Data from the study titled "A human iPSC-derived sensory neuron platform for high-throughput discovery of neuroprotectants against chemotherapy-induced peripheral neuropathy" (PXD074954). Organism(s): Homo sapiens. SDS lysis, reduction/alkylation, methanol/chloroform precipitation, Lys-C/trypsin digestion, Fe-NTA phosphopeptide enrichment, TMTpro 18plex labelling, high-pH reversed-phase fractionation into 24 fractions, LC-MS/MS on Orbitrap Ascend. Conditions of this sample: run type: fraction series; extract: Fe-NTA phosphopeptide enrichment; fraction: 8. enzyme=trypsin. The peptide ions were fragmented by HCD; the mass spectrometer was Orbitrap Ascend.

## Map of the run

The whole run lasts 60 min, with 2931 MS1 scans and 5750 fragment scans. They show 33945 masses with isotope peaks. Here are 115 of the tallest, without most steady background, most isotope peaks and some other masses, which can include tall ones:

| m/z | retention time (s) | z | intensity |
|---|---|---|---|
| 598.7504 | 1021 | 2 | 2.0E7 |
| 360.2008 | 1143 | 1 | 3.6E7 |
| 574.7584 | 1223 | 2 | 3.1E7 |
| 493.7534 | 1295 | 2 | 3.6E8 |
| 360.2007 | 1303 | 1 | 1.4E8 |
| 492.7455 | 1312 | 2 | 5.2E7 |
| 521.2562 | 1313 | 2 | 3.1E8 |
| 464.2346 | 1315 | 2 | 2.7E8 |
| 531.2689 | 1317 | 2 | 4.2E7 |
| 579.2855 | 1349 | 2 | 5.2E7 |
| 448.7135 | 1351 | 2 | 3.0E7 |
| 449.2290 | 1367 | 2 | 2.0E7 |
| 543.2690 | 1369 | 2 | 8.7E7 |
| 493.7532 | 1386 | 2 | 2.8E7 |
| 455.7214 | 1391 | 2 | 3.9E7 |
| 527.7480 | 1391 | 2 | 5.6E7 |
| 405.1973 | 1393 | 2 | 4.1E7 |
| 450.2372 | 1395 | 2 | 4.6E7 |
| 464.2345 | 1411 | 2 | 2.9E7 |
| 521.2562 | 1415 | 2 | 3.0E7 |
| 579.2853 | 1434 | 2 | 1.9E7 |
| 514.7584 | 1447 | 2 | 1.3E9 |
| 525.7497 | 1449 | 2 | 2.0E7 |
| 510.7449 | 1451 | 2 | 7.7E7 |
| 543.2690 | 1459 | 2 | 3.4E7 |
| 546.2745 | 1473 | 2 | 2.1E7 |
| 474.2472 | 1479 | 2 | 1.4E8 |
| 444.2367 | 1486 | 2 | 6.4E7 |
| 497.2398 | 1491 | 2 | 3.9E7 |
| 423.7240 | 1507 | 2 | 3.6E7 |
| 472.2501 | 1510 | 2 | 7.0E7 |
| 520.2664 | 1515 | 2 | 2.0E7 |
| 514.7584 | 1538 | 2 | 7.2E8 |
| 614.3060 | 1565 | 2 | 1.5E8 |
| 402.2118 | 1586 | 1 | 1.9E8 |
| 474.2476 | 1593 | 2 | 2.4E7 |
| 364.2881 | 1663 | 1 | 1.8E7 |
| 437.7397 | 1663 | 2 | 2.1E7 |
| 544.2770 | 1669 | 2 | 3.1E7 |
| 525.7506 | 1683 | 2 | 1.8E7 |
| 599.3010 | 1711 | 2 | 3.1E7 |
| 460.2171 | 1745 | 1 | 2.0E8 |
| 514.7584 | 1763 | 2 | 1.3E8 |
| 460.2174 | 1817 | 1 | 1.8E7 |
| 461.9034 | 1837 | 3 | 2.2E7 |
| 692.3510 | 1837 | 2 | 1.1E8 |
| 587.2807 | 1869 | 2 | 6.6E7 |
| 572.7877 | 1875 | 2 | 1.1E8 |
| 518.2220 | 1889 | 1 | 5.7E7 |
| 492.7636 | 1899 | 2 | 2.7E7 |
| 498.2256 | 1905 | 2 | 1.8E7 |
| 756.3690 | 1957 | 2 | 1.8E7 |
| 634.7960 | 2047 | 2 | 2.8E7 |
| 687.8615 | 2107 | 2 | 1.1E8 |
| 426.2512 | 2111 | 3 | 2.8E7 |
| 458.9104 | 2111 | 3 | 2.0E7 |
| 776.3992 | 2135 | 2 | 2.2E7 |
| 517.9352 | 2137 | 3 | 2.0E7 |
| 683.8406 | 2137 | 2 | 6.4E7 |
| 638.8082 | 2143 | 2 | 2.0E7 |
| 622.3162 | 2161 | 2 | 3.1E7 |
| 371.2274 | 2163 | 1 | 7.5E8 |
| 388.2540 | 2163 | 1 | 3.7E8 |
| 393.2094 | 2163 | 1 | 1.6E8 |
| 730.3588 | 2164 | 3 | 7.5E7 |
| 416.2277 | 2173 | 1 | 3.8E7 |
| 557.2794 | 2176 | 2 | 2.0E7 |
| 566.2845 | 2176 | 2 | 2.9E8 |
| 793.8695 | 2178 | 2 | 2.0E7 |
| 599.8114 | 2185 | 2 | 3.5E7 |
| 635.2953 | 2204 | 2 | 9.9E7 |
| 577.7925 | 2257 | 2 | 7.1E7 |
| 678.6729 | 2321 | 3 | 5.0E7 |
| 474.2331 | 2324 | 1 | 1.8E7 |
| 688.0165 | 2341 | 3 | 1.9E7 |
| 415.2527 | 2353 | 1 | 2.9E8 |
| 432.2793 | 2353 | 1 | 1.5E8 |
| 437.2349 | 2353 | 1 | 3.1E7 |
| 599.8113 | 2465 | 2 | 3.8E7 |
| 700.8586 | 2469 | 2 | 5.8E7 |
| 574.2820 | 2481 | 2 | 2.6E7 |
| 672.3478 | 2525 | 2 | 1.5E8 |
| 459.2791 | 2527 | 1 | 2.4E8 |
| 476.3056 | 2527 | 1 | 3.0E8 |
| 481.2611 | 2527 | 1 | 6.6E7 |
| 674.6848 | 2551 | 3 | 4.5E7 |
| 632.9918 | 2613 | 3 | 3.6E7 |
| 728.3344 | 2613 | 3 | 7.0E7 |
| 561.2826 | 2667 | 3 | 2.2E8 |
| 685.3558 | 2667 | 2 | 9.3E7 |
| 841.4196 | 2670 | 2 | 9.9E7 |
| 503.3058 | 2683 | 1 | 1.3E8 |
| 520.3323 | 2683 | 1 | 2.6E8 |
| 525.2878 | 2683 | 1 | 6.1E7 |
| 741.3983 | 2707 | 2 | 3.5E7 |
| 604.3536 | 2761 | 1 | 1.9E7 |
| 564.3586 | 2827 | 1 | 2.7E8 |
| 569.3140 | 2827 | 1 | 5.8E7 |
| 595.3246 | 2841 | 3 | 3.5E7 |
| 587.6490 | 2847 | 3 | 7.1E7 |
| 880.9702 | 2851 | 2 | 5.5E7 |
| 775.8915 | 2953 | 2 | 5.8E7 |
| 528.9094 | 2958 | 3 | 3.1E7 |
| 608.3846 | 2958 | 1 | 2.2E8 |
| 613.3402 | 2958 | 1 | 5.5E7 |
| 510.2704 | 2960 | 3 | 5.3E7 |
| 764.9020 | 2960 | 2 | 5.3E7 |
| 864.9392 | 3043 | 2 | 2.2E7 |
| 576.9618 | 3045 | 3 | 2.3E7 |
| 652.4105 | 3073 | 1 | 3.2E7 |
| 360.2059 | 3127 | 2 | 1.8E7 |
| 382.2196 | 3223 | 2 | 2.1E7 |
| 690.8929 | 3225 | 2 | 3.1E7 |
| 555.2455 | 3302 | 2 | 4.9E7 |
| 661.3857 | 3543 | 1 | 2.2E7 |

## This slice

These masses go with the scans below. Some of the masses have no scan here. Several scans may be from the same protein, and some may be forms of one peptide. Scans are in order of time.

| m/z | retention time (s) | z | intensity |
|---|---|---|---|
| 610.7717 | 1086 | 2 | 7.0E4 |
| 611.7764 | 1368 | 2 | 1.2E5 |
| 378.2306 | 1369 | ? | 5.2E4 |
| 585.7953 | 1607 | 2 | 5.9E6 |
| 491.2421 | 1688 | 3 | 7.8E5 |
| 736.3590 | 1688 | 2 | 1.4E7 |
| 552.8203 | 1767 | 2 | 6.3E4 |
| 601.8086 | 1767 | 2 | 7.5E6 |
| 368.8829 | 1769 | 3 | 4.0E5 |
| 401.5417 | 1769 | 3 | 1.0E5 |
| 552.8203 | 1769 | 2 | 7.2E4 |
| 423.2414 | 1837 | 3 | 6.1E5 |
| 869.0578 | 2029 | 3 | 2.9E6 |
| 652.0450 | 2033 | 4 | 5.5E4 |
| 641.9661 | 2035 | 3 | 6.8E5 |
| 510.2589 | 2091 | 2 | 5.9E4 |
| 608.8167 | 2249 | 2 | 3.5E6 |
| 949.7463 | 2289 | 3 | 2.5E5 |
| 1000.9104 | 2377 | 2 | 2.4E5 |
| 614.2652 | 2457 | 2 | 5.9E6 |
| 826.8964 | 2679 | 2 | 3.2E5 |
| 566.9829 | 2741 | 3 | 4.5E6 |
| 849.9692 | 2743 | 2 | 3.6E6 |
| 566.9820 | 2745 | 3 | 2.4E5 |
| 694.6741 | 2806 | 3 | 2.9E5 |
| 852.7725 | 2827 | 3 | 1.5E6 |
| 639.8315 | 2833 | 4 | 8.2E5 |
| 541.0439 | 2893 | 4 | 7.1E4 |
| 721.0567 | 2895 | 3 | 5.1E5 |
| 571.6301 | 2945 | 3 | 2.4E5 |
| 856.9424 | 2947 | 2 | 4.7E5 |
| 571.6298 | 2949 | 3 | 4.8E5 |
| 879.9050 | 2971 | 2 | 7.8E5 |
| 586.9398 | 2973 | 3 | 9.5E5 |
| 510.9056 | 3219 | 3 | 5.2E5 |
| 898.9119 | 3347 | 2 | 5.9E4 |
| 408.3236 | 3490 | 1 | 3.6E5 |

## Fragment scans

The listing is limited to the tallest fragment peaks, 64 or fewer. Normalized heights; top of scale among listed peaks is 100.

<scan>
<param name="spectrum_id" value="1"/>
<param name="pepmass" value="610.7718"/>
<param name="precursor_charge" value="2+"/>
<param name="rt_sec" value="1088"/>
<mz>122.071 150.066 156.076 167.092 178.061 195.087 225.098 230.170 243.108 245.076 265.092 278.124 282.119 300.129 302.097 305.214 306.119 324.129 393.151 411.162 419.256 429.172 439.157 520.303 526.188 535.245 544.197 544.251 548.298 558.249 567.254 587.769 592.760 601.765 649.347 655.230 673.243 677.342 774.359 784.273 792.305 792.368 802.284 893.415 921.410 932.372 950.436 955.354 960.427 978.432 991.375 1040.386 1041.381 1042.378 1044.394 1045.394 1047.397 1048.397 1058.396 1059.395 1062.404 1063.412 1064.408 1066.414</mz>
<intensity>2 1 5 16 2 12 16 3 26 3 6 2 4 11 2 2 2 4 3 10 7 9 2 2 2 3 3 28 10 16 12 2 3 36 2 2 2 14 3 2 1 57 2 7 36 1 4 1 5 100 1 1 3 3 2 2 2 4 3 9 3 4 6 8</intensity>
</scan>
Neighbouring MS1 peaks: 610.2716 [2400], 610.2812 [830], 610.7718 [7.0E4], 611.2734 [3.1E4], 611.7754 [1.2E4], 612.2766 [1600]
Possible identities:
1. [TMTpro]-NEEDEGHS (0.99)
Annotated peaks:
y2 243.108
y3 300.129
y4 429.172
y5 544.197
y6 673.243
y7 802.284
b1 419.256
b2 548.298
b3 677.342
b4 792.368
b5 921.410
b6 978.432
b7++ 558.249
y2-H2O 225.098
y3-H2O 282.119
y4-H2O 411.162
y5-H2O 526.188
y6-H2O 655.230
y7-H2O 784.273
b4-H2O 774.359
b6-H2O 960.427
a2 520.303
a3 649.347
a5 893.415
a6 950.436
precursor-H2O++ 601.765
int GH-CO 167.092
int GH 195.087
int ED 245.076
int DEG 302.097
int EGH-H2O 306.119
int EGH 324.129
int DEGH 439.157
intact tag 305.214

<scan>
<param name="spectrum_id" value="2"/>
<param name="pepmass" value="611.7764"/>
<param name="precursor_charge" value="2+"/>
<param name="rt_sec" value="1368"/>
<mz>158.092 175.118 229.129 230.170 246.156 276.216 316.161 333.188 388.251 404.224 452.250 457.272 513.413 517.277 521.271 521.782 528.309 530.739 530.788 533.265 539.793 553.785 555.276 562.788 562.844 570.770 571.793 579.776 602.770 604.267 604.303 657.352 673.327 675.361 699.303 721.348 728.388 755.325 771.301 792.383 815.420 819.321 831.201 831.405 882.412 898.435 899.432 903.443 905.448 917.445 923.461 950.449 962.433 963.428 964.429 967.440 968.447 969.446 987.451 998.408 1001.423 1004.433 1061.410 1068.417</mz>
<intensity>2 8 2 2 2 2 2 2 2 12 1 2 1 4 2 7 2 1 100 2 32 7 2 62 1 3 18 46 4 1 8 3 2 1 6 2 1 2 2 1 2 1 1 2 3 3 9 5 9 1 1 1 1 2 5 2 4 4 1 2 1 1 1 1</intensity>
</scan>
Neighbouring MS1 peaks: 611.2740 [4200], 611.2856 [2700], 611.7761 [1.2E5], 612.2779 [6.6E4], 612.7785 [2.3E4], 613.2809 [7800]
Possible identities:
1. [TMTpro]-M[Oxidation]S[Phospho]AEASAR (0.99)
Annotated peaks:
y1 175.118
y2 246.156
y3 333.188
y4 404.224
y5 533.265
y6 604.303
y7 771.301
b1 452.250
b4 819.321
y1-NH3 158.092
y2-NH3 229.129
y3-NH3 316.161
y7-H3PO4 673.327
b2-H3PO4 521.271
b4-H3PO4 721.348
b4-CH4SO 755.325
b5-H3PO4 792.383
b7-H3PO4 950.449
precursor-H3PO4++ 562.788
precursor-CH4SO++ 579.776
precursor-H2O++ 602.770

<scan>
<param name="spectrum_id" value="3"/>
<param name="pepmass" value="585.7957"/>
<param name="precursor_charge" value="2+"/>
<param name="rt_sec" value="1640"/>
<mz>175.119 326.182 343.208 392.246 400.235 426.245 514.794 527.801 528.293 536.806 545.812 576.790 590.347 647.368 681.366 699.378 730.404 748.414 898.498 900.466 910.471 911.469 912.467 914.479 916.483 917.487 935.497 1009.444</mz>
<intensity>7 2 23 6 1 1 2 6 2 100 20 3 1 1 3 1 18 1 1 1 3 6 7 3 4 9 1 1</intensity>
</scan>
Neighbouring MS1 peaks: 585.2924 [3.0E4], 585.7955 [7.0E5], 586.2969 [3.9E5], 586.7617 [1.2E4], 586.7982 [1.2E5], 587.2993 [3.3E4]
Possible identities:
1. [TMTpro]-SPTGT[Phospho]PAR (0.99)
Annotated peaks:
y1 175.119
y3 343.208
b1 392.246
b3 590.347
b4 647.368
y3-NH3 326.182
y4-H3PO4 426.245
y7-H3PO4 681.366
b5-H3PO4 730.404
b7-H3PO4 898.498
precursor-H3PO4++ 536.806
precursor-H2O++ 576.790

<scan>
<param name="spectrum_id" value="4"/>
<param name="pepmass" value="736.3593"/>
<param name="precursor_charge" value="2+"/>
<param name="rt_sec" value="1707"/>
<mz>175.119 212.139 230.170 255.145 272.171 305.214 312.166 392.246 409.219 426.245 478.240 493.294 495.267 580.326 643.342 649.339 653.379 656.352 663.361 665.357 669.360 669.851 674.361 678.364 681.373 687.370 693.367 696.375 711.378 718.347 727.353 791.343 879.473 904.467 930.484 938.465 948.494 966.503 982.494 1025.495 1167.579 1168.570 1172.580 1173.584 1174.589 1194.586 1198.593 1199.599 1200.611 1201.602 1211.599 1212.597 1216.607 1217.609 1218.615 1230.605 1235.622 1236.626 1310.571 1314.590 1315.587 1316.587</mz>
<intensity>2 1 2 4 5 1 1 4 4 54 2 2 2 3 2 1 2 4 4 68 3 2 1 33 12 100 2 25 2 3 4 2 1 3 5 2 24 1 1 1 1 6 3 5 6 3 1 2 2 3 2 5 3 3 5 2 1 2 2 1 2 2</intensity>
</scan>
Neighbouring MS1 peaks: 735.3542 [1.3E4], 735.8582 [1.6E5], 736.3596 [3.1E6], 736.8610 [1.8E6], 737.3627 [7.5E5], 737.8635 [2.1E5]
Possible identities:
1. [TMTpro]-STSTPTS[Phospho]PGPR (0.99)
Annotated peaks:
y1 175.119
y2 272.171
y4 426.245
y7 791.343
b1 392.246
b2 493.294
b3 580.326
b4 681.373
b6 879.473
y2-NH3 255.145
y3-NH3 312.166
y4-NH3 409.219
y5-H3PO4 495.267
y7-H3PO4 693.367
y10-H3PO4 982.494
b4-H2O 663.361
b7-H3PO4 948.494
a4 653.379
precursor-H3PO4++ 687.370
precursor-H2O++ 727.353
intact tag 305.214

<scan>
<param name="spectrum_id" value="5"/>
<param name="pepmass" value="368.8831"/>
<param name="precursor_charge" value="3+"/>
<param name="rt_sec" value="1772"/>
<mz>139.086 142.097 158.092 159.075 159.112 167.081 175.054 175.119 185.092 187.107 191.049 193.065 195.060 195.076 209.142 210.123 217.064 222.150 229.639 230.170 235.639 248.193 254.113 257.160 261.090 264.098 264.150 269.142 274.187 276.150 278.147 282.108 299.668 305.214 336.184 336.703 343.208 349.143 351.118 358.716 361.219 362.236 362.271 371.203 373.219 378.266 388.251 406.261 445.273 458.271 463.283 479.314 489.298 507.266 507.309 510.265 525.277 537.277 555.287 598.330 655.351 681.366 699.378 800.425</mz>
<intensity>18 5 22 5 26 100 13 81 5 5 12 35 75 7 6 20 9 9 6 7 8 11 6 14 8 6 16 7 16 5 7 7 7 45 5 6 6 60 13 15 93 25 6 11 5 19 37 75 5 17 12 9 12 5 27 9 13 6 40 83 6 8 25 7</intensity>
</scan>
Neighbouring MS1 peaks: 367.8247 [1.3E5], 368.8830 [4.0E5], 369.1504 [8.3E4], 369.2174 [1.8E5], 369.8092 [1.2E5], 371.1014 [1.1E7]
Possible identities:
1. [TMTpro]-TTAS[Dehydrated]PSVR (0.90)
Annotated peaks:
y1 175.119
y2 274.187
y3 361.219
y4 458.271
y4++ 229.639
y5++ 264.150
y6 598.330
y6++ 299.668
y7 699.378
b1 406.261
b2 507.309
y1-NH3 158.092
y2-NH3 257.160
y3-H2O 343.208
y5-NH3 510.265
y7-H2O 681.366
b2-H2O 489.298
a1 378.266
a2 479.314
int S[Dehydrated]P-CO 139.086
int SV-CO 159.112
int S[Dehydrated]P 167.081
int PS 185.092
int SV 187.107
int S[Dehydrated]PS 254.113
intact tag 305.214

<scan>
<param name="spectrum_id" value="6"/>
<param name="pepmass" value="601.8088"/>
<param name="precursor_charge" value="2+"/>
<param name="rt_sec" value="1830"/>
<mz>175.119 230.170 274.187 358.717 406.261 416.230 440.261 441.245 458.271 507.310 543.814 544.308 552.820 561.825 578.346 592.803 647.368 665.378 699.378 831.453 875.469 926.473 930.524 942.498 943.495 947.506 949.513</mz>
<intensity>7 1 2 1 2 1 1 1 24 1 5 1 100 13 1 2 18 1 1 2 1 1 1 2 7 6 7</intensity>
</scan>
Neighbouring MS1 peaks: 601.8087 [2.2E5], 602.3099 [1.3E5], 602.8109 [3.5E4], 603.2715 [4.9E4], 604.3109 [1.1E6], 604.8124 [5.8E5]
Against scan 5, the neutral mass is about 97.98 Da heavier. The peaks in common include scan 5's b1, b2, y1, y2 and y4.
Possible identities:
1. [TMTpro]-TTAS[Phospho]PSVR (0.98)
Annotated peaks:
y1 175.119
y2 274.187
y4 458.271
b1 406.261
b2 507.310
b3 578.346
y4-H2O 440.261
y4-NH3 441.245
y7-H3PO4 699.378
b4-H3PO4 647.368
b6-H3PO4 831.453
b7-H3PO4 930.524
precursor-H3PO4++ 552.820
precursor-H2O++ 592.803

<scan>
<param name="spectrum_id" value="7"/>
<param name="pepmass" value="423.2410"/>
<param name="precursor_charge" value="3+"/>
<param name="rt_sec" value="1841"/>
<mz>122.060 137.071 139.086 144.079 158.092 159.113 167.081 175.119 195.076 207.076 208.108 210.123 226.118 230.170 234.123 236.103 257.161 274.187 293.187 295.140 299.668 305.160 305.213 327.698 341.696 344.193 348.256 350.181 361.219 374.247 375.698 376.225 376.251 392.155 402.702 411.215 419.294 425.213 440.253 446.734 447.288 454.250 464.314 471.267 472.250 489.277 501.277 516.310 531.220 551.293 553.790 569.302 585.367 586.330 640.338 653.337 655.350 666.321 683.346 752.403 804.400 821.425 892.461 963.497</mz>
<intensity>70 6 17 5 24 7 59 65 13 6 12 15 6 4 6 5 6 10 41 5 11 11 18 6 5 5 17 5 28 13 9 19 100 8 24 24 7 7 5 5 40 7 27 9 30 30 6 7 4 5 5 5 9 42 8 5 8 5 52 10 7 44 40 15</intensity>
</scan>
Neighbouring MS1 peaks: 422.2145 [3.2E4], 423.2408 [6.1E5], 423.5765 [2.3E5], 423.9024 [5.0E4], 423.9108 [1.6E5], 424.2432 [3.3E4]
Possible identities:
1. [TMTpro]-AAHE[Dehydrated]GLIDR (0.85)
Annotated peaks:
y1 175.119
y4 516.310
y7 821.425
y7++ 411.215
y8 892.461
y8++ 446.734
b1 376.251
b2 447.288
b5 752.403
y1-NH3 158.092
y7-NH3 804.400
y7-NH3++ 402.702
a1 348.256
a2 419.294
intact tag 305.213

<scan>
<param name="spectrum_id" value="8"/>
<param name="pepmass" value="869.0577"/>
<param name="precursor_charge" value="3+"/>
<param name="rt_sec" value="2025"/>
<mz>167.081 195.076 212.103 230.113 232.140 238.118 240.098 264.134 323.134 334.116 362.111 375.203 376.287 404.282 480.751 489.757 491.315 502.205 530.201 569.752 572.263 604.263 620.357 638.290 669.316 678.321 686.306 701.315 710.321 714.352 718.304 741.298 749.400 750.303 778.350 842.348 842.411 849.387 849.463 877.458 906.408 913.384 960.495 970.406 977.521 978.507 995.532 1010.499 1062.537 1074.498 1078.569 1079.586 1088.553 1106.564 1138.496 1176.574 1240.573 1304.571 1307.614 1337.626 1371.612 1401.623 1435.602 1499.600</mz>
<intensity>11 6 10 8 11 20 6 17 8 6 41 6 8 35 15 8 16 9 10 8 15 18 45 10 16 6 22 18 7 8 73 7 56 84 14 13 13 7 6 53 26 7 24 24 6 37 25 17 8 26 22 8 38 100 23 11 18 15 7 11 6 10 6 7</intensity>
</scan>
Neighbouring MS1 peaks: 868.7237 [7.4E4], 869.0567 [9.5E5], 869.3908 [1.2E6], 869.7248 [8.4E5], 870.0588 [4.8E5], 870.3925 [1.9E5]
Possible identities:
1. [TMTpro]-VSEEQTQPPS[Phospho]PAGAGM[Oxidation]STAM[Oxidation]GR (0.99)
Annotated peaks:
y2 232.140
y6 638.290
y8 842.348
y9 913.384
y10 970.406
y12 1138.496
y12++ 569.752
y15 1499.600
y15++ 750.303
b1 404.282
b2 491.315
b3 620.357
b4 749.400
b5 877.458
b6 978.507
b7 1106.564
y8-CH4SO 778.350
y9-CH4SO 849.387
y10-CH4SO 906.408
y12-CH4SO 1074.498
y13-H3PO4++ 604.263
y14-H3PO4 1304.571
y15-H3PO4 1401.623
y15-CH4SO 1435.602
y15-H3PO4++ 701.315
y15-CH4SO++ 718.304
y15-H2O++ 741.298
b6-H2O 960.495
b7-H2O 1088.553
a1 376.287
a5 849.463
a7 1078.569
int QT-H2O 212.103
int QT 230.113
int PPS[Phospho] 362.111
int PPS[Phospho]PA 530.201

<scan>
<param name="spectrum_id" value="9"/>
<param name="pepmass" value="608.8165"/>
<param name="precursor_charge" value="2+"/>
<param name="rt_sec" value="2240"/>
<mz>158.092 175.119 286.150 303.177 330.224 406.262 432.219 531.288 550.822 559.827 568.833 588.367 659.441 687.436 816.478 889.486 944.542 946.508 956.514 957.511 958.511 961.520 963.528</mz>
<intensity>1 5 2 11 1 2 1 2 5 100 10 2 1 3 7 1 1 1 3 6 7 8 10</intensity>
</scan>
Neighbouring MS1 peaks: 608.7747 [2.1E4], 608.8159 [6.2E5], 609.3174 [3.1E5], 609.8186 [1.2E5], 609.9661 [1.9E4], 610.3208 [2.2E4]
Possible identities:
1. [TMTpro]-TLS[Phospho]VEQR (0.95)
Annotated peaks:
y1 175.119
y2 303.177
y3 432.219
y4 531.288
b1 406.262
y1-NH3 158.092
y2-NH3 286.150
b3-H3PO4 588.367
b4-H3PO4 687.436
b5-H3PO4 816.478
b6-H3PO4 944.542
precursor-H3PO4++ 559.827

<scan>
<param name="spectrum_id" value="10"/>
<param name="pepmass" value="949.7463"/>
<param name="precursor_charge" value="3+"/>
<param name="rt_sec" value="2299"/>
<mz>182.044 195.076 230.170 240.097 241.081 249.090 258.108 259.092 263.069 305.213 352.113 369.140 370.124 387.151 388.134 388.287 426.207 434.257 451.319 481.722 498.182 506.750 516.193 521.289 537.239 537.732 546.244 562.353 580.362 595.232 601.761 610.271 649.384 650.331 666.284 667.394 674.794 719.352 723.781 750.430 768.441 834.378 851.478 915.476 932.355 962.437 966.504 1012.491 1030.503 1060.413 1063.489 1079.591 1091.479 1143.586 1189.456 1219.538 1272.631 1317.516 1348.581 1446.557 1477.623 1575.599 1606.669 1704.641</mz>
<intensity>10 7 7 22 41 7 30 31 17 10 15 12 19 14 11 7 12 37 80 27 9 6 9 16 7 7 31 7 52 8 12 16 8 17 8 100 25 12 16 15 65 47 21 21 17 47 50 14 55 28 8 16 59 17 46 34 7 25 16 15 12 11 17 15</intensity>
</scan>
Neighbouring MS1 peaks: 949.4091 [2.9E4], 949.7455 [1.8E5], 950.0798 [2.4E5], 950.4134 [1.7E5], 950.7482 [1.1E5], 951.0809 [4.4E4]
Possible identities:
1. [TMTpro]-ESES[Phospho]DQEQEEEIDM[Oxidation]TSEK[TMTpro] (0.99)
Annotated peaks:
y1 451.319
y2 580.362
y3 667.394
y4 768.441
y5 915.476
y6 1030.503
y7 1143.586
y8 1272.631
b1 434.257
b2 521.289
b3 650.331
b5 932.355
b6 1060.413
b7 1189.456
b8 1317.516
b9 1446.557
b10 1575.599
b11 1704.641
y2-H2O 562.353
y3-H2O 649.384
y4-H2O 750.430
y5-CH4SO 851.478
y6-CH4SO 966.504
y6-H2O 1012.491
y6-H2O++ 506.750
y7-CH4SO 1079.591
b4-H3PO4 719.352
b5-H3PO4 834.378
b6-H3PO4 962.437
b7-H3PO4 1091.479
b8-H3PO4 1219.538
b9-H3PO4 1348.581
b10-H3PO4 1477.623
b11-H3PO4 1606.669
int QE-H2O 240.097
int EE-H2O 241.081
int M[Oxidation]T 249.090
int QE 258.108
int EE 259.092
int DM[Oxidation] 263.069
int EQE-H2O 369.140
int EEE-H2O 370.124
int EQE 387.151
int EEE 388.134
int EQEE 516.193
intact tag 305.213

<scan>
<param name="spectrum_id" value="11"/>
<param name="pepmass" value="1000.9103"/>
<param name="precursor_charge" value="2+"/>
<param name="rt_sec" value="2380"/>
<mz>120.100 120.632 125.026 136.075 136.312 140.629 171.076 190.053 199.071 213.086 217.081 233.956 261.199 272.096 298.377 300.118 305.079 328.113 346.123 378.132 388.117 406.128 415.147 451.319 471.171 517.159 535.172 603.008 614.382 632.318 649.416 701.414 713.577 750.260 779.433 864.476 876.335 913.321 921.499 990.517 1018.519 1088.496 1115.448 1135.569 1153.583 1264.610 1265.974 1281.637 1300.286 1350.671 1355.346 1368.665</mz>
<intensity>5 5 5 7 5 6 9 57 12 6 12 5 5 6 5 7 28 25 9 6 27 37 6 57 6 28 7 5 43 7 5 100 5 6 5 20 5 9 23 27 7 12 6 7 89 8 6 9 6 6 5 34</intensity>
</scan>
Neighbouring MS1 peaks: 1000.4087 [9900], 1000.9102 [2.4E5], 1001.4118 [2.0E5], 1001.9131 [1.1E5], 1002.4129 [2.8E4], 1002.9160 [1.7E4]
Possible identities:
1. [Acetyl]-M[Oxidation]DTESQYS[Phospho]GYSYK[TMTpro] (0.99)
Annotated peaks:
y1 451.319
y2 614.382
y3 701.414
y4 864.476
y5 921.499
y6 1088.496
b1 190.053
b2 305.079
b3 406.128
b4 535.172
b6 750.260
b7 913.321
y6-H3PO4 990.517
y7-H3PO4 1153.583
y8-H3PO4 1281.637
y9-H3PO4 1368.665
b3-H2O 388.117
b4-CH4SO 471.171
b4-H2O 517.159
a3 378.132
int DT-H2O 199.071
int DT 217.081
int DTE-H2O 328.113
int DTE 346.123
Imm-Y 136.075

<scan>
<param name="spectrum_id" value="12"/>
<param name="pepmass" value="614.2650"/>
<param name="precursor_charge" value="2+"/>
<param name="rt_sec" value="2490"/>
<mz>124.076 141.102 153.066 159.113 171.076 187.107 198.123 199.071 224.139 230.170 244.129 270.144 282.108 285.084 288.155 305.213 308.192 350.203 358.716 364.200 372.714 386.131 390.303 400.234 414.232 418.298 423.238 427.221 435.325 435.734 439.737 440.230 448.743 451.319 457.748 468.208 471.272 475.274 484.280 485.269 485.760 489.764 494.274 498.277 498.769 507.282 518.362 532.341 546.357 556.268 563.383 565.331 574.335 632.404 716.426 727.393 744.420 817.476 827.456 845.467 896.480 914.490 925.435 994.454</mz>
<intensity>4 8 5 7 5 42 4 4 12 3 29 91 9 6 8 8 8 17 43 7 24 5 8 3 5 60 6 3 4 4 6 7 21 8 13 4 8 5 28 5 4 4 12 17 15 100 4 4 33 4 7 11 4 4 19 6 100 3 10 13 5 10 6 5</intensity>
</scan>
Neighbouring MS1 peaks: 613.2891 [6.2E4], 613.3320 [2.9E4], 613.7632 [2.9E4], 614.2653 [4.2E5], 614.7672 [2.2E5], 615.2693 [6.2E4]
Possible identities:
1. [TMTpro]-LQS[Phospho]ETS[Phospho]V (0.98)
Annotated peaks:
y2 285.084
y3 386.131
b1 418.298
b2 546.357
y2-H3PO4 187.107
y3-H3PO4 288.155
b4-H3PO4 744.420
b5-H3PO4 845.467
b5-H2O 925.435
a1 390.303
a2 518.362
intact tag 305.213

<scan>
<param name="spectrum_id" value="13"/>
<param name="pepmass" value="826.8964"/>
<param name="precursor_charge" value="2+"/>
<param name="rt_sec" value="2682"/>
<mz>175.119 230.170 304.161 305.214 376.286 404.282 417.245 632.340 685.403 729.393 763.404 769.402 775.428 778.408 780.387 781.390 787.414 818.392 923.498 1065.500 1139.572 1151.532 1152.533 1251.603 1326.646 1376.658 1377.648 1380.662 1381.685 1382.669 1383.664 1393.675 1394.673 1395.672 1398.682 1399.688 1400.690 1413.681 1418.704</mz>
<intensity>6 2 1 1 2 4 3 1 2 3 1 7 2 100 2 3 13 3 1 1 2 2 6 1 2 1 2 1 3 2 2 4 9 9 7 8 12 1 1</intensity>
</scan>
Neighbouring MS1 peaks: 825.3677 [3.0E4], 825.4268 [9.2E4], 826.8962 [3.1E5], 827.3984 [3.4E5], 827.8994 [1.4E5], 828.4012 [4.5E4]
Possible identities:
1. [TMTpro]-VSSQS[Phospho]FSEIER (0.40)
2. [TMTpro]-VSS[Phospho]QSFSEIER (0.25)
3. [TMTpro]-VS[Phospho]SQSFSEIER (0.25)
Too few site-determining ions to place the modification firmly.
Annotated peaks, taking the likeliest candidate:
y1 175.119
y2 304.161
y3 417.245
y6 780.387
b1 404.282
y10-H3PO4 1151.532
b5-H3PO4 775.428
a1 376.286
intact tag 305.214

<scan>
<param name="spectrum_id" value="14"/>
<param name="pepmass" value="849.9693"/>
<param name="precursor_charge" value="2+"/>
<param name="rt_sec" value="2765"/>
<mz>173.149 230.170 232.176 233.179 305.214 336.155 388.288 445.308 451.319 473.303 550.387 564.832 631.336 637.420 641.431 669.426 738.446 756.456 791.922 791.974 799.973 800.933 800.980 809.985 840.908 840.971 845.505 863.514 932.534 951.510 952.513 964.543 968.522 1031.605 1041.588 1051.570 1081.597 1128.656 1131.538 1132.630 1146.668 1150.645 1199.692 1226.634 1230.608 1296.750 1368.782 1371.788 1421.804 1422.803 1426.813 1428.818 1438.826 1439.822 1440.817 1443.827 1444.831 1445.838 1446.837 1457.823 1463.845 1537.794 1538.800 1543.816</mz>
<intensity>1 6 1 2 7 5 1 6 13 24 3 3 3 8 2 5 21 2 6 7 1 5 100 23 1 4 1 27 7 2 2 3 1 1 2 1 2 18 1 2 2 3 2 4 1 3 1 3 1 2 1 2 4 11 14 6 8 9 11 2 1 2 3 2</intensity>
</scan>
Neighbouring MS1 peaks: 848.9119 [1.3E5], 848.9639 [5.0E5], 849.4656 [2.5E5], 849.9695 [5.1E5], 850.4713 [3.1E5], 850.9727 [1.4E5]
Possible identities:
1. [TMTpro]-PAPVS[Phospho]PESVK[TMTpro] (0.99)
Annotated peaks:
y1 451.319
y2 550.387
y3 637.420
y5 863.514
y8 1226.634
b2 473.303
b4 669.426
y5-H2O 845.505
y6-H3PO4 932.534
y7-H3PO4 1031.605
y8-H3PO4 1128.656
y8-H3PO4++ 564.832
y9-H3PO4 1199.692
b5-H3PO4 738.446
b7-H3PO4 964.543
b8-H3PO4 1051.570
b8-H2O 1131.538
b9-H3PO4 1150.645
b9-H2O 1230.608
a2 445.308
a4 641.431
precursor-H3PO4++ 800.980
precursor-H2O++ 840.971
intact tag 305.214

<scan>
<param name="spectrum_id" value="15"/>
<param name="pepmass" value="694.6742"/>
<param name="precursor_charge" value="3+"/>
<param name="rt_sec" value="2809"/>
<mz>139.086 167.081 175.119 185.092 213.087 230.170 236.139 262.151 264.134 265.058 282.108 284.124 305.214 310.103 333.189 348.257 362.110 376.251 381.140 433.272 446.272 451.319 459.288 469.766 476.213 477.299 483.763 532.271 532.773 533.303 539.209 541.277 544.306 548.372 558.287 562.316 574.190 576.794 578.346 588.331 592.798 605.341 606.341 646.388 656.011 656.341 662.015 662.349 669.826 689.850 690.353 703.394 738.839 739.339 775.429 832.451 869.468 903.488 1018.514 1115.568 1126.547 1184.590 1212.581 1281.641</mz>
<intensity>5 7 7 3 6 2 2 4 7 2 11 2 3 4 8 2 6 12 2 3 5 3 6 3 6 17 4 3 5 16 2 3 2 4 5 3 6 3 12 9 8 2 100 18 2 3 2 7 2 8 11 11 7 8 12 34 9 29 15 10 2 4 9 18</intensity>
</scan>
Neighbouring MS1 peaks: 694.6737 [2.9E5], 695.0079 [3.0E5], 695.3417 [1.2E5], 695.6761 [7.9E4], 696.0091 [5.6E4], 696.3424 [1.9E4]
Possible identities:
1. [TMTpro]-ATEPPS[Phospho]PDAGELSLASR (0.99)
Annotated peaks:
y1 175.119
y2 262.151
y3 333.189
y4 446.272
y5 533.303
y6 646.388
y7 775.429
y8 832.451
y9 903.488
y10 1018.514
y11 1115.568
y11++ 558.287
y14++ 738.839
b1 376.251
b2 477.299
b3 606.341
b4 703.394
y12-H3PO4 1184.590
y12-H3PO4++ 592.798
y13-H3PO4 1281.641
y14-H3PO4++ 689.850
b2-H2O 459.288
b3-H2O 588.331
b6-H3PO4 869.468
a1 348.257
a3 578.346
precursor-H3PO4+++ 662.015
int PD-CO 185.092
int PD 213.087
int PS[Phospho] 265.058
int PDA 284.124
int PPS[Phospho] 362.110
int PPS[Phospho]PD 574.190
intact tag 305.214
y14-H3PO4++ isotope 690.353
y14++ isotope 739.339

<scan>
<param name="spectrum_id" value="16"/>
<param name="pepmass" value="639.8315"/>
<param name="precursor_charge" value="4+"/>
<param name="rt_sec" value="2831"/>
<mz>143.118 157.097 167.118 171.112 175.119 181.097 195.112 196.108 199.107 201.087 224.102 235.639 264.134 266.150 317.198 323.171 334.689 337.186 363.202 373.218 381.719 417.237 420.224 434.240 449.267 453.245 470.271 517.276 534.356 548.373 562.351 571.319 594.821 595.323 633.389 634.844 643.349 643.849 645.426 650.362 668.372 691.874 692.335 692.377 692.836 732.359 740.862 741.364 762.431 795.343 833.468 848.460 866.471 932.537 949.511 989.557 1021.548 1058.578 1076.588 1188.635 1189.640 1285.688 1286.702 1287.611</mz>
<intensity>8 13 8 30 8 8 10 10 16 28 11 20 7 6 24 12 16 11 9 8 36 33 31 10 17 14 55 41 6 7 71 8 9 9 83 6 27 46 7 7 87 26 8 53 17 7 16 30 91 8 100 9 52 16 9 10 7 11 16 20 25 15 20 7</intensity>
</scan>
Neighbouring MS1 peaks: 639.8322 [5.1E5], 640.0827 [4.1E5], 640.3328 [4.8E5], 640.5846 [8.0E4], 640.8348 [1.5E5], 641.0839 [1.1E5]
Possible identities:
1. [TMTpro]-GSLAEAVGSPPPAAT[Phospho]PTPTPPTR (0.98)
Annotated peaks:
y1 175.119
y3 373.218
y4 470.271
y4++ 235.639
y5 571.319
y6 668.372
y6++ 334.689
y8 866.471
y13++ 692.335
y14++ 740.862
b2 449.267
b3 562.351
b4 633.389
b5 762.431
b6 833.468
b7 932.537
b8 989.557
b9 1076.588
y4-NH3 453.245
y6-H2O 650.362
y8-H2O 848.460
y9-H3PO4 949.511
y12-H3PO4 1188.635
y12-H3PO4++ 594.821
y13-H3PO4 1285.688
y13-H3PO4++ 643.349
y14-H3PO4++ 691.874
b9-H2O 1058.578
a3 534.356
int AV-CO 143.118
int VG 157.097
int PP-CO 167.118
int AV 171.112
int PT-H2O 181.097
int PP 195.112
int PT 199.107
int AE 201.087
int PPA 266.150
int PPAA 337.186
int PPPA 363.202
int PPPAA 434.240
y12-H3PO4++ isotope 595.323
y12-H3PO4 isotope 1189.640
y13-H3PO4 isotope 1286.702

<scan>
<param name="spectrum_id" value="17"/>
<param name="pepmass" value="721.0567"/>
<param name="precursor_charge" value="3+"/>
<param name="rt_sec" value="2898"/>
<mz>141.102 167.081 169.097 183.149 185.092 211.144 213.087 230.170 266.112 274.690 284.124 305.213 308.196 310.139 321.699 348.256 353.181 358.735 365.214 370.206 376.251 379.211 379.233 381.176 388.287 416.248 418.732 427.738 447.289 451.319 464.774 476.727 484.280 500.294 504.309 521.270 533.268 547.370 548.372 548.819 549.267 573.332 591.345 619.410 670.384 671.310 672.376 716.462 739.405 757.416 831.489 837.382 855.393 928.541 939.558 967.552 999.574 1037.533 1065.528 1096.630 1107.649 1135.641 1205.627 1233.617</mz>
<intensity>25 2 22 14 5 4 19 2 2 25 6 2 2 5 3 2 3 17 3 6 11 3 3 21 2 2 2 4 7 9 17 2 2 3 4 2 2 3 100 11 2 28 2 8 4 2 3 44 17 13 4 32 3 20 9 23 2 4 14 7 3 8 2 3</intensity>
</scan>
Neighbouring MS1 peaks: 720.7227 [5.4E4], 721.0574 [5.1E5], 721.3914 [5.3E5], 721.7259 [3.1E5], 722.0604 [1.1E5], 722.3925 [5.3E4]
Possible identities:
1. [TMTpro]-AAGS[Phospho]PSPLPAPDPAPK[TMTpro] (0.95)
Annotated peaks:
y1 451.319
y2 548.372
y2++ 274.690
y3 619.410
y4 716.462
y4++ 358.735
y5 831.489
y5++ 416.248
y6 928.541
y6++ 464.774
y7 999.574
y7++ 500.294
y8 1096.630
y8++ 548.819
b1 376.251
b2 447.289
b3 504.309
b4 671.310
b6 855.393
b8 1065.528
b10 1233.617
b4-H3PO4 573.332
b5-H3PO4 670.384
b6-H3PO4 757.416
b6-H2O 837.382
b8-H3PO4 967.552
b10-H3PO4 1135.641
a1 348.256
a8 1037.533
a10 1205.627
int PA-CO 141.102
int PS-H2O 167.081
int PA 169.097
int PL-CO 183.149
int PS 185.092
int PL 211.144
int PD 213.087
int APD 284.124
int PLP 308.196
int PDP 310.139
int PLPA 379.233
int PAPD 381.176
int PAPDPA 549.267
intact tag 305.213

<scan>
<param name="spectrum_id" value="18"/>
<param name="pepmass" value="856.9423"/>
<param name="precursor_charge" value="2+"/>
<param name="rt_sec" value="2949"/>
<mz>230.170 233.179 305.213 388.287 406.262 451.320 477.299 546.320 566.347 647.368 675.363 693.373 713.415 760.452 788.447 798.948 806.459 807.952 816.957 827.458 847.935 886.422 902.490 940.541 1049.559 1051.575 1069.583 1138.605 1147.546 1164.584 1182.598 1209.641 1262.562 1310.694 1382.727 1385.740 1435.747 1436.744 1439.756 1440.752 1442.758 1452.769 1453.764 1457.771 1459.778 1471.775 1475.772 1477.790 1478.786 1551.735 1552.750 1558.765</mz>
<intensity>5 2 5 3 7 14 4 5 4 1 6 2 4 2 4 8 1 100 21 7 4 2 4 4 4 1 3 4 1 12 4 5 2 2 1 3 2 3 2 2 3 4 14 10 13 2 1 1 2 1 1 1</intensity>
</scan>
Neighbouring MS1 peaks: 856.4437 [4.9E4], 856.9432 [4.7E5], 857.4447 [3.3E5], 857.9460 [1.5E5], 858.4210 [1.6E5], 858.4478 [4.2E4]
Possible identities:
1. [TMTpro]-TAS[Phospho]EINFDK[TMTpro] (0.99)
Annotated peaks:
y1 451.320
y2 566.347
y3 713.415
y4 827.458
y5 940.541
y6 1069.583
b1 406.262
b2 477.299
b5 886.422
b8 1262.562
y6-H2O 1051.575
y7-H3PO4 1138.605
y8-H3PO4 1209.641
b3-H3PO4 546.320
b4-H3PO4 675.363
b5-H3PO4 788.447
b6-H3PO4 902.490
b7-H3PO4 1049.559
b8-H3PO4 1164.584
precursor-H3PO4++ 807.952
precursor-H2O++ 847.935
intact tag 305.213

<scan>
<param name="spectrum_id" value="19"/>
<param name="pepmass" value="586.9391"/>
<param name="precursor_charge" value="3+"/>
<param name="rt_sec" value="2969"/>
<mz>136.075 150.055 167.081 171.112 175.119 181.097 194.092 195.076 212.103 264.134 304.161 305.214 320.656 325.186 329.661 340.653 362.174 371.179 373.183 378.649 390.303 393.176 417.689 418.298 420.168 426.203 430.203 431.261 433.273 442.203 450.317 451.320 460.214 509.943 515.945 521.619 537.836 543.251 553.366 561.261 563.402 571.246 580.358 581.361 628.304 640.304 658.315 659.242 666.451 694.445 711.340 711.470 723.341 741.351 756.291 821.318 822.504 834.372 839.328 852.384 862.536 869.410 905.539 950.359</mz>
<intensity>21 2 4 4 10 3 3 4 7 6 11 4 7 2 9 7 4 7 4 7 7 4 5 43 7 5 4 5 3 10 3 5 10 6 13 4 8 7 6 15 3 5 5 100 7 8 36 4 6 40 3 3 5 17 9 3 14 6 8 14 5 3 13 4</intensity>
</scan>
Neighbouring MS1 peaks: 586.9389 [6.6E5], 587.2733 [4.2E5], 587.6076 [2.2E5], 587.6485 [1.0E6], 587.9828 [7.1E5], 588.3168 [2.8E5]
Possible identities:
1. [TMTpro]-LYLQT[Phospho]PTSS[Phospho]ER (0.85)
2. [TMTpro]-LYLQT[Phospho]PTS[Phospho]SER (0.15)
Too few site-determining ions to place the modification firmly.
Annotated peaks, taking the likeliest candidate:
y1 175.119
y2 304.161
y5 659.242
y6 756.291
y6++ 378.649
b1 418.298
b2 581.361
b3 694.445
b4 822.504
y3-H3PO4 373.183
y4-H3PO4 460.214
y5-H3PO4 561.261
y6-H3PO4 658.315
y6-H3PO4++ 329.661
y7-H3PO4 839.328
y7-H3PO4++ 420.168
b5-H3PO4 905.539
a1 390.303
a2 553.366
a3 666.451
Imm-Y 136.075
intact tag 305.214

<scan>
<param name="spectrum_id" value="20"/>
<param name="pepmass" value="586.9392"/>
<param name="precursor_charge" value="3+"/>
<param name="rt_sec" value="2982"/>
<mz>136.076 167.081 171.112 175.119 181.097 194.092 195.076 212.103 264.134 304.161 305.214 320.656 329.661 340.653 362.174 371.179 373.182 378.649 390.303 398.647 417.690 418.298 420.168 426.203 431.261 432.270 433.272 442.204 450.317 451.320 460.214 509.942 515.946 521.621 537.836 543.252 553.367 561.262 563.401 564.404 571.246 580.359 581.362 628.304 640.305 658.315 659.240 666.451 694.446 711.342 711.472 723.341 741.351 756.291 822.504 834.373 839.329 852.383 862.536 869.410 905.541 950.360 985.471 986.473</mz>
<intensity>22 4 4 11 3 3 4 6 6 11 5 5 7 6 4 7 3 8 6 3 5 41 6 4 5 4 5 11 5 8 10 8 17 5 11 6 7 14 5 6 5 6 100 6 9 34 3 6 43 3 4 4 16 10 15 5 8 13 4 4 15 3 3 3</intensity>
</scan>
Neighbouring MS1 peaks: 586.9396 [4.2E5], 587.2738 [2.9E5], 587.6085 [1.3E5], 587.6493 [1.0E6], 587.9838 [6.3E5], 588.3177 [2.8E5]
Same precursor as scan 19 and at about the same time. Shared peaks include scan 19's b2, b3, b4, y1, y2, y5, y6 and y6++.
Possible identities:
1. [TMTpro]-LYLQT[Phospho]PTSS[Phospho]ER (0.85)
2. [TMTpro]-LYLQT[Phospho]PTS[Phospho]SER (0.15)
Too few site-determining ions to place the modification firmly.
Annotated peaks, taking the likeliest candidate:
y1 175.119
y2 304.161
y5 659.240
y6 756.291
y6++ 378.649
b1 418.298
b2 581.362
b3 694.446
b4 822.504
y3-H3PO4 373.182
y4-H3PO4 460.214
y5-H3PO4 561.262
y6-H3PO4 658.315
y6-H3PO4++ 329.661
y7-H3PO4 839.329
y7-H3PO4++ 420.168
b5-H3PO4 905.541
a1 390.303
a2 553.367
a3 666.451
Imm-Y 136.076
intact tag 305.214

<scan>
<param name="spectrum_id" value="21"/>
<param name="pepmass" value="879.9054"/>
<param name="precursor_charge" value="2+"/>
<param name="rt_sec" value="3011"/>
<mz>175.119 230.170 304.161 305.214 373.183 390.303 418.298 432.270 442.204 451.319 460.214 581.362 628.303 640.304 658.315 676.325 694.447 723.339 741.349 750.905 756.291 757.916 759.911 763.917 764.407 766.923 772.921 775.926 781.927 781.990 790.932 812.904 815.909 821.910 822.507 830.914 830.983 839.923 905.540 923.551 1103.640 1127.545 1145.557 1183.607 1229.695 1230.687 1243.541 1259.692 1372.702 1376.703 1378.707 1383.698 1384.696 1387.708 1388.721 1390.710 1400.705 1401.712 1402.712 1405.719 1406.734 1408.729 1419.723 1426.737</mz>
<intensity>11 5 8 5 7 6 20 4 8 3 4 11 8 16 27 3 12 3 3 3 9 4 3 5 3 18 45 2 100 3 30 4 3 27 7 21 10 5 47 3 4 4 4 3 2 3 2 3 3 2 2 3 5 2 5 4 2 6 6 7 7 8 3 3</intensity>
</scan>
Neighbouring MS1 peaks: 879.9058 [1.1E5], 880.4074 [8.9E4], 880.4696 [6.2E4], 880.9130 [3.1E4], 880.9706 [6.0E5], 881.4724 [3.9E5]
Same neutral mass as scan 20, at another charge and at about the same time. Recurring here: that scan's b1, b2, b3, b4, y1, y2 and y6.
Possible identities:
1. [TMTpro]-LYLQT[Phospho]PTSS[Phospho]ER (0.95)
2. [TMTpro]-LYLQT[Phospho]PTS[Phospho]SER (0.05)
Too few site-determining ions to place the modification firmly.
Annotated peaks, taking the likeliest candidate:
y1 175.119
y2 304.161
y6 756.291
b1 418.298
b2 581.362
b3 694.447
b4 822.507
y3-H3PO4 373.183
y4-H3PO4 460.214
y6-H3PO4 658.315
y10-H3PO4 1243.541
b5-H3PO4 905.540
b7-H3PO4 1103.640
b7-H2O 1183.607
a1 390.303
precursor-H3PO4++ 830.914
intact tag 305.214

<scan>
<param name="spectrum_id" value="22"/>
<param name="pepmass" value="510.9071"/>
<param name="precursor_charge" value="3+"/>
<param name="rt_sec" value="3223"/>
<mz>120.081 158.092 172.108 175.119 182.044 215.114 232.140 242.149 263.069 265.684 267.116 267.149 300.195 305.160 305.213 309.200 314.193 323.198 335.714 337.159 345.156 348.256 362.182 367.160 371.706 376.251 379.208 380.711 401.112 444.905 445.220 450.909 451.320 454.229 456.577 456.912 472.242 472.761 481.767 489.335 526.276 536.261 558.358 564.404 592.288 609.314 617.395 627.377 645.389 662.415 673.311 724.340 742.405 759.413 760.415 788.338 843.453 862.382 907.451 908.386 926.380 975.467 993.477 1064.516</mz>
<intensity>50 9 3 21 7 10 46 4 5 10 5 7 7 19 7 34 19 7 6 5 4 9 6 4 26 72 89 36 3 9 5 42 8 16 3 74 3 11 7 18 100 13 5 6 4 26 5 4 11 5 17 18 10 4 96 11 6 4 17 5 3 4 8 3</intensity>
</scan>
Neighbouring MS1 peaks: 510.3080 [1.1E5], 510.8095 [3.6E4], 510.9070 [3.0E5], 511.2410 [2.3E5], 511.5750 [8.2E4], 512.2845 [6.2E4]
Possible identities:
1. [TMTpro]-AIS[Phospho]SDM[Oxidation]FFGR (0.45)
2. [TMTpro]-AISS[Phospho]DM[Oxidation]FFGR (0.40)
Too few site-determining ions to place the modification firmly.
Annotated peaks, taking the likeliest candidate:
y1 175.119
y2 232.140
y3 379.208
y4 526.276
y5 673.311
y5++ 337.159
y6 788.338
b1 376.251
b2 489.335
y1-NH3 158.092
y2-NH3 215.114
y3-NH3 362.182
y5-CH4SO 609.314
y5-CH4SO++ 305.160
y6-CH4SO 724.340
b3-H3PO4 558.358
b4-H3PO4 645.389
b5-H3PO4 760.415
b6-H3PO4 907.451
a1 348.256
int DM[Oxidation] 263.069
Imm-F 120.081
intact tag 305.213

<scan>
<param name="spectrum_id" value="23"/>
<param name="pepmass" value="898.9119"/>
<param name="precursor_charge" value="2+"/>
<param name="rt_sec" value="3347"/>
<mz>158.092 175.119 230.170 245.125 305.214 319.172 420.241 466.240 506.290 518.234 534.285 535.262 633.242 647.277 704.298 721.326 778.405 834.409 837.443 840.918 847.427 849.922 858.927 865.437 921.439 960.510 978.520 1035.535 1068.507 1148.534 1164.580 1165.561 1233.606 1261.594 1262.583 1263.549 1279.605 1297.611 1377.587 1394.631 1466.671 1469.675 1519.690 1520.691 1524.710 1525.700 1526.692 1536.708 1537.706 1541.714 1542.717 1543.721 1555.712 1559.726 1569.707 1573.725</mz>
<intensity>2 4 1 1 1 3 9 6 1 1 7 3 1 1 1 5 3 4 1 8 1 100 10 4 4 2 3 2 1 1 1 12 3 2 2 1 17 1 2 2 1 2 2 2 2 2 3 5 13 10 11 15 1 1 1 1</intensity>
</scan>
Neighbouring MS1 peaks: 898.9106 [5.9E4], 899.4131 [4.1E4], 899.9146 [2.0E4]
Possible identities:
1. [TMTpro]-DNPFSLGES[Phospho]FGSR (0.99)
Annotated peaks:
y1 175.119
y3 319.172
y4 466.240
y5 633.242
y11 1263.549
y12 1377.587
b1 420.241
b2 534.285
b4 778.405
b5 865.437
b6 978.520
b7 1035.535
b8 1164.580
y1-NH3 158.092
y2-NH3 245.125
y5-H3PO4 535.262
y7-H3PO4 721.326
y8-H3PO4 834.409
y9-H3PO4 921.439
y10-H3PO4 1068.507
y11-H3PO4 1165.561
y12-H3PO4 1279.605
b5-H2O 847.427
b6-H2O 960.510
b9-H3PO4 1233.606
a2 506.290
a5 837.443
precursor-H3PO4++ 849.922
intact tag 305.214

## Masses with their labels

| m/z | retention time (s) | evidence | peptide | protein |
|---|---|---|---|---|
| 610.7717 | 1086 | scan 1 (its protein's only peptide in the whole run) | [TMTpro]-NEEDEGHS | HNRNPD (rests on one peptide) |
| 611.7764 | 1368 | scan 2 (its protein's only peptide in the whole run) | [TMTpro]-M[Oxidation]S[Phospho]AEASAR | DCTN1 (rests on one peptide) |
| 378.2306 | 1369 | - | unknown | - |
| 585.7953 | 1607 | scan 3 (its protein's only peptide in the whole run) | [TMTpro]-SPTGT[Phospho]PAR | TRA2A (rests on one peptide) |
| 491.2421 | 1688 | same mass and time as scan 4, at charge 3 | [TMTpro]-STSTPTS[Phospho]PGPR | ATXN2L |
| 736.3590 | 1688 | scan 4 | [TMTpro]-STSTPTS[Phospho]PGPR | ATXN2L |
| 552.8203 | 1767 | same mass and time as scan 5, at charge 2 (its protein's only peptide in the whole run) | [TMTpro]-TTAS[Dehydrated]PSVR | RABGAP1 (rests on one peptide) |
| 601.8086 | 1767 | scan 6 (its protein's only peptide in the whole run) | [TMTpro]-TTAS[Phospho]PSVR | RABGAP1 (rests on one peptide) |
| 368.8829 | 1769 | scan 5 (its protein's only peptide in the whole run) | [TMTpro]-TTAS[Dehydrated]PSVR | RABGAP1 (rests on one peptide) |
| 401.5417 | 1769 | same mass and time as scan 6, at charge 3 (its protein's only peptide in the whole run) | [TMTpro]-TTAS[Phospho]PSVR | RABGAP1 (rests on one peptide) |
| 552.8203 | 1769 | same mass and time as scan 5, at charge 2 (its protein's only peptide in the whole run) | [TMTpro]-TTAS[Dehydrated]PSVR | RABGAP1 (rests on one peptide) |
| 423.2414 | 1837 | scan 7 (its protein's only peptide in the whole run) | [TMTpro]-AAHE[Dehydrated]GLIDR | DST (rests on one peptide) |
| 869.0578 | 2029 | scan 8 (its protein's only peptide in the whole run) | [TMTpro]-VSEEQTQPPS[Phospho]PAGAGM[Oxidation]STAM[Oxidation]GR | IFI16 (rests on one peptide) |
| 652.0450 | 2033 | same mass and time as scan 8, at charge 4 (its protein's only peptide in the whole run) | [TMTpro]-VSEEQTQPPS[Phospho]PAGAGM[Oxidation]STAM[Oxidation]GR | IFI16 (rests on one peptide) |
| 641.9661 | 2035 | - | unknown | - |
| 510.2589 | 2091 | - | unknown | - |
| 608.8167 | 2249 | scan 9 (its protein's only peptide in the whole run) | [TMTpro]-TLS[Phospho]VEQR | RNF123 (rests on one peptide) |
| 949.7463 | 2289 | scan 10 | [TMTpro]-ESES[Phospho]DQEQEEEIDM[Oxidation]TSEK[TMTpro] | ANK2 |
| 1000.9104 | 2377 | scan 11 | [Acetyl]-M[Oxidation]DTESQYS[Phospho]GYSYK[TMTpro] | VANGL2 |
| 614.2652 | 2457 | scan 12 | [TMTpro]-LQS[Phospho]ETS[Phospho]V | VANGL2 (or a close relative) |
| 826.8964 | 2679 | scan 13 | [TMTpro]-VSSQS[Phospho]FSEIER (site uncertain) | ARFGAP2 |
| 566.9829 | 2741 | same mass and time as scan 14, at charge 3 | [TMTpro]-PAPVS[Phospho]PESVK[TMTpro] | CHAMP1 |
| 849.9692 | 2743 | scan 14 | [TMTpro]-PAPVS[Phospho]PESVK[TMTpro] | CHAMP1 |
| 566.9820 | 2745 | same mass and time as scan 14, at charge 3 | [TMTpro]-PAPVS[Phospho]PESVK[TMTpro] | CHAMP1 |
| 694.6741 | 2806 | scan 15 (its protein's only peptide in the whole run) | [TMTpro]-ATEPPS[Phospho]PDAGELSLASR | SUPV3L1 (rests on one peptide) |
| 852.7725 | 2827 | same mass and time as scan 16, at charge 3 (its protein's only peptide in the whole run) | [TMTpro]-GSLAEAVGSPPPAAT[Phospho]PTPTPPTR | EPN1 (rests on one peptide) |
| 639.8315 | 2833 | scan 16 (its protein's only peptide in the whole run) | [TMTpro]-GSLAEAVGSPPPAAT[Phospho]PTPTPPTR | EPN1 (rests on one peptide) |
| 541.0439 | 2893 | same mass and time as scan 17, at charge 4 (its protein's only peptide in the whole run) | [TMTpro]-AAGS[Phospho]PSPLPAPDPAPK[TMTpro] | ASPSCR1 (rests on one peptide) |
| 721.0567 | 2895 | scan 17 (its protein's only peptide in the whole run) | [TMTpro]-AAGS[Phospho]PSPLPAPDPAPK[TMTpro] | ASPSCR1 (rests on one peptide) |
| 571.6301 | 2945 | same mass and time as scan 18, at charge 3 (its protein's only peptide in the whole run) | [TMTpro]-TAS[Phospho]EINFDK[TMTpro] | MAP4K5 (rests on one peptide) |
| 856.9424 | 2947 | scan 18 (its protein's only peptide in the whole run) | [TMTpro]-TAS[Phospho]EINFDK[TMTpro] | MAP4K5 (rests on one peptide) |
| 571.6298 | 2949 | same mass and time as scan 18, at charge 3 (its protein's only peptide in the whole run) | [TMTpro]-TAS[Phospho]EINFDK[TMTpro] | MAP4K5 (rests on one peptide) |
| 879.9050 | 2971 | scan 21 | [TMTpro]-LYLQT[Phospho]PTSS[Phospho]ER (site uncertain) | ANK2 |
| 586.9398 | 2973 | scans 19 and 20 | [TMTpro]-LYLQT[Phospho]PTSS[Phospho]ER (site uncertain) | ANK2 |
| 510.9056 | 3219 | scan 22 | [TMTpro]-AIS[Phospho]SDM[Oxidation]FFGR (site uncertain) | ARFGAP2 |
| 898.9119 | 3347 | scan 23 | [TMTpro]-DNPFSLGES[Phospho]FGSR | ARFGAP2 |
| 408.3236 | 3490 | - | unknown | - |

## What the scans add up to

- Scans 10, 19, 20 and 21: 2 peptides of Ankyrin-2 (ANK2, Q01484). These scans cover residues 1458-1475 and 3810-3820 of its 3957 residues.
- Scans 11 and 12: 2 peptides of Vang-like protein 2 (VANGL2, Q9ULK5). These scans cover residues 1-13 and 515-521 of its 521 residues. 1 of the peptides could also come from a close relative.
- Scans 13, 22 and 23: 3 peptides of ADP-ribosylation factor GTPase-activating protein 2 (ARFGAP2, Q8N6H7). These scans cover residues 236-246, 360-372 and 430-439 of its 521 residues.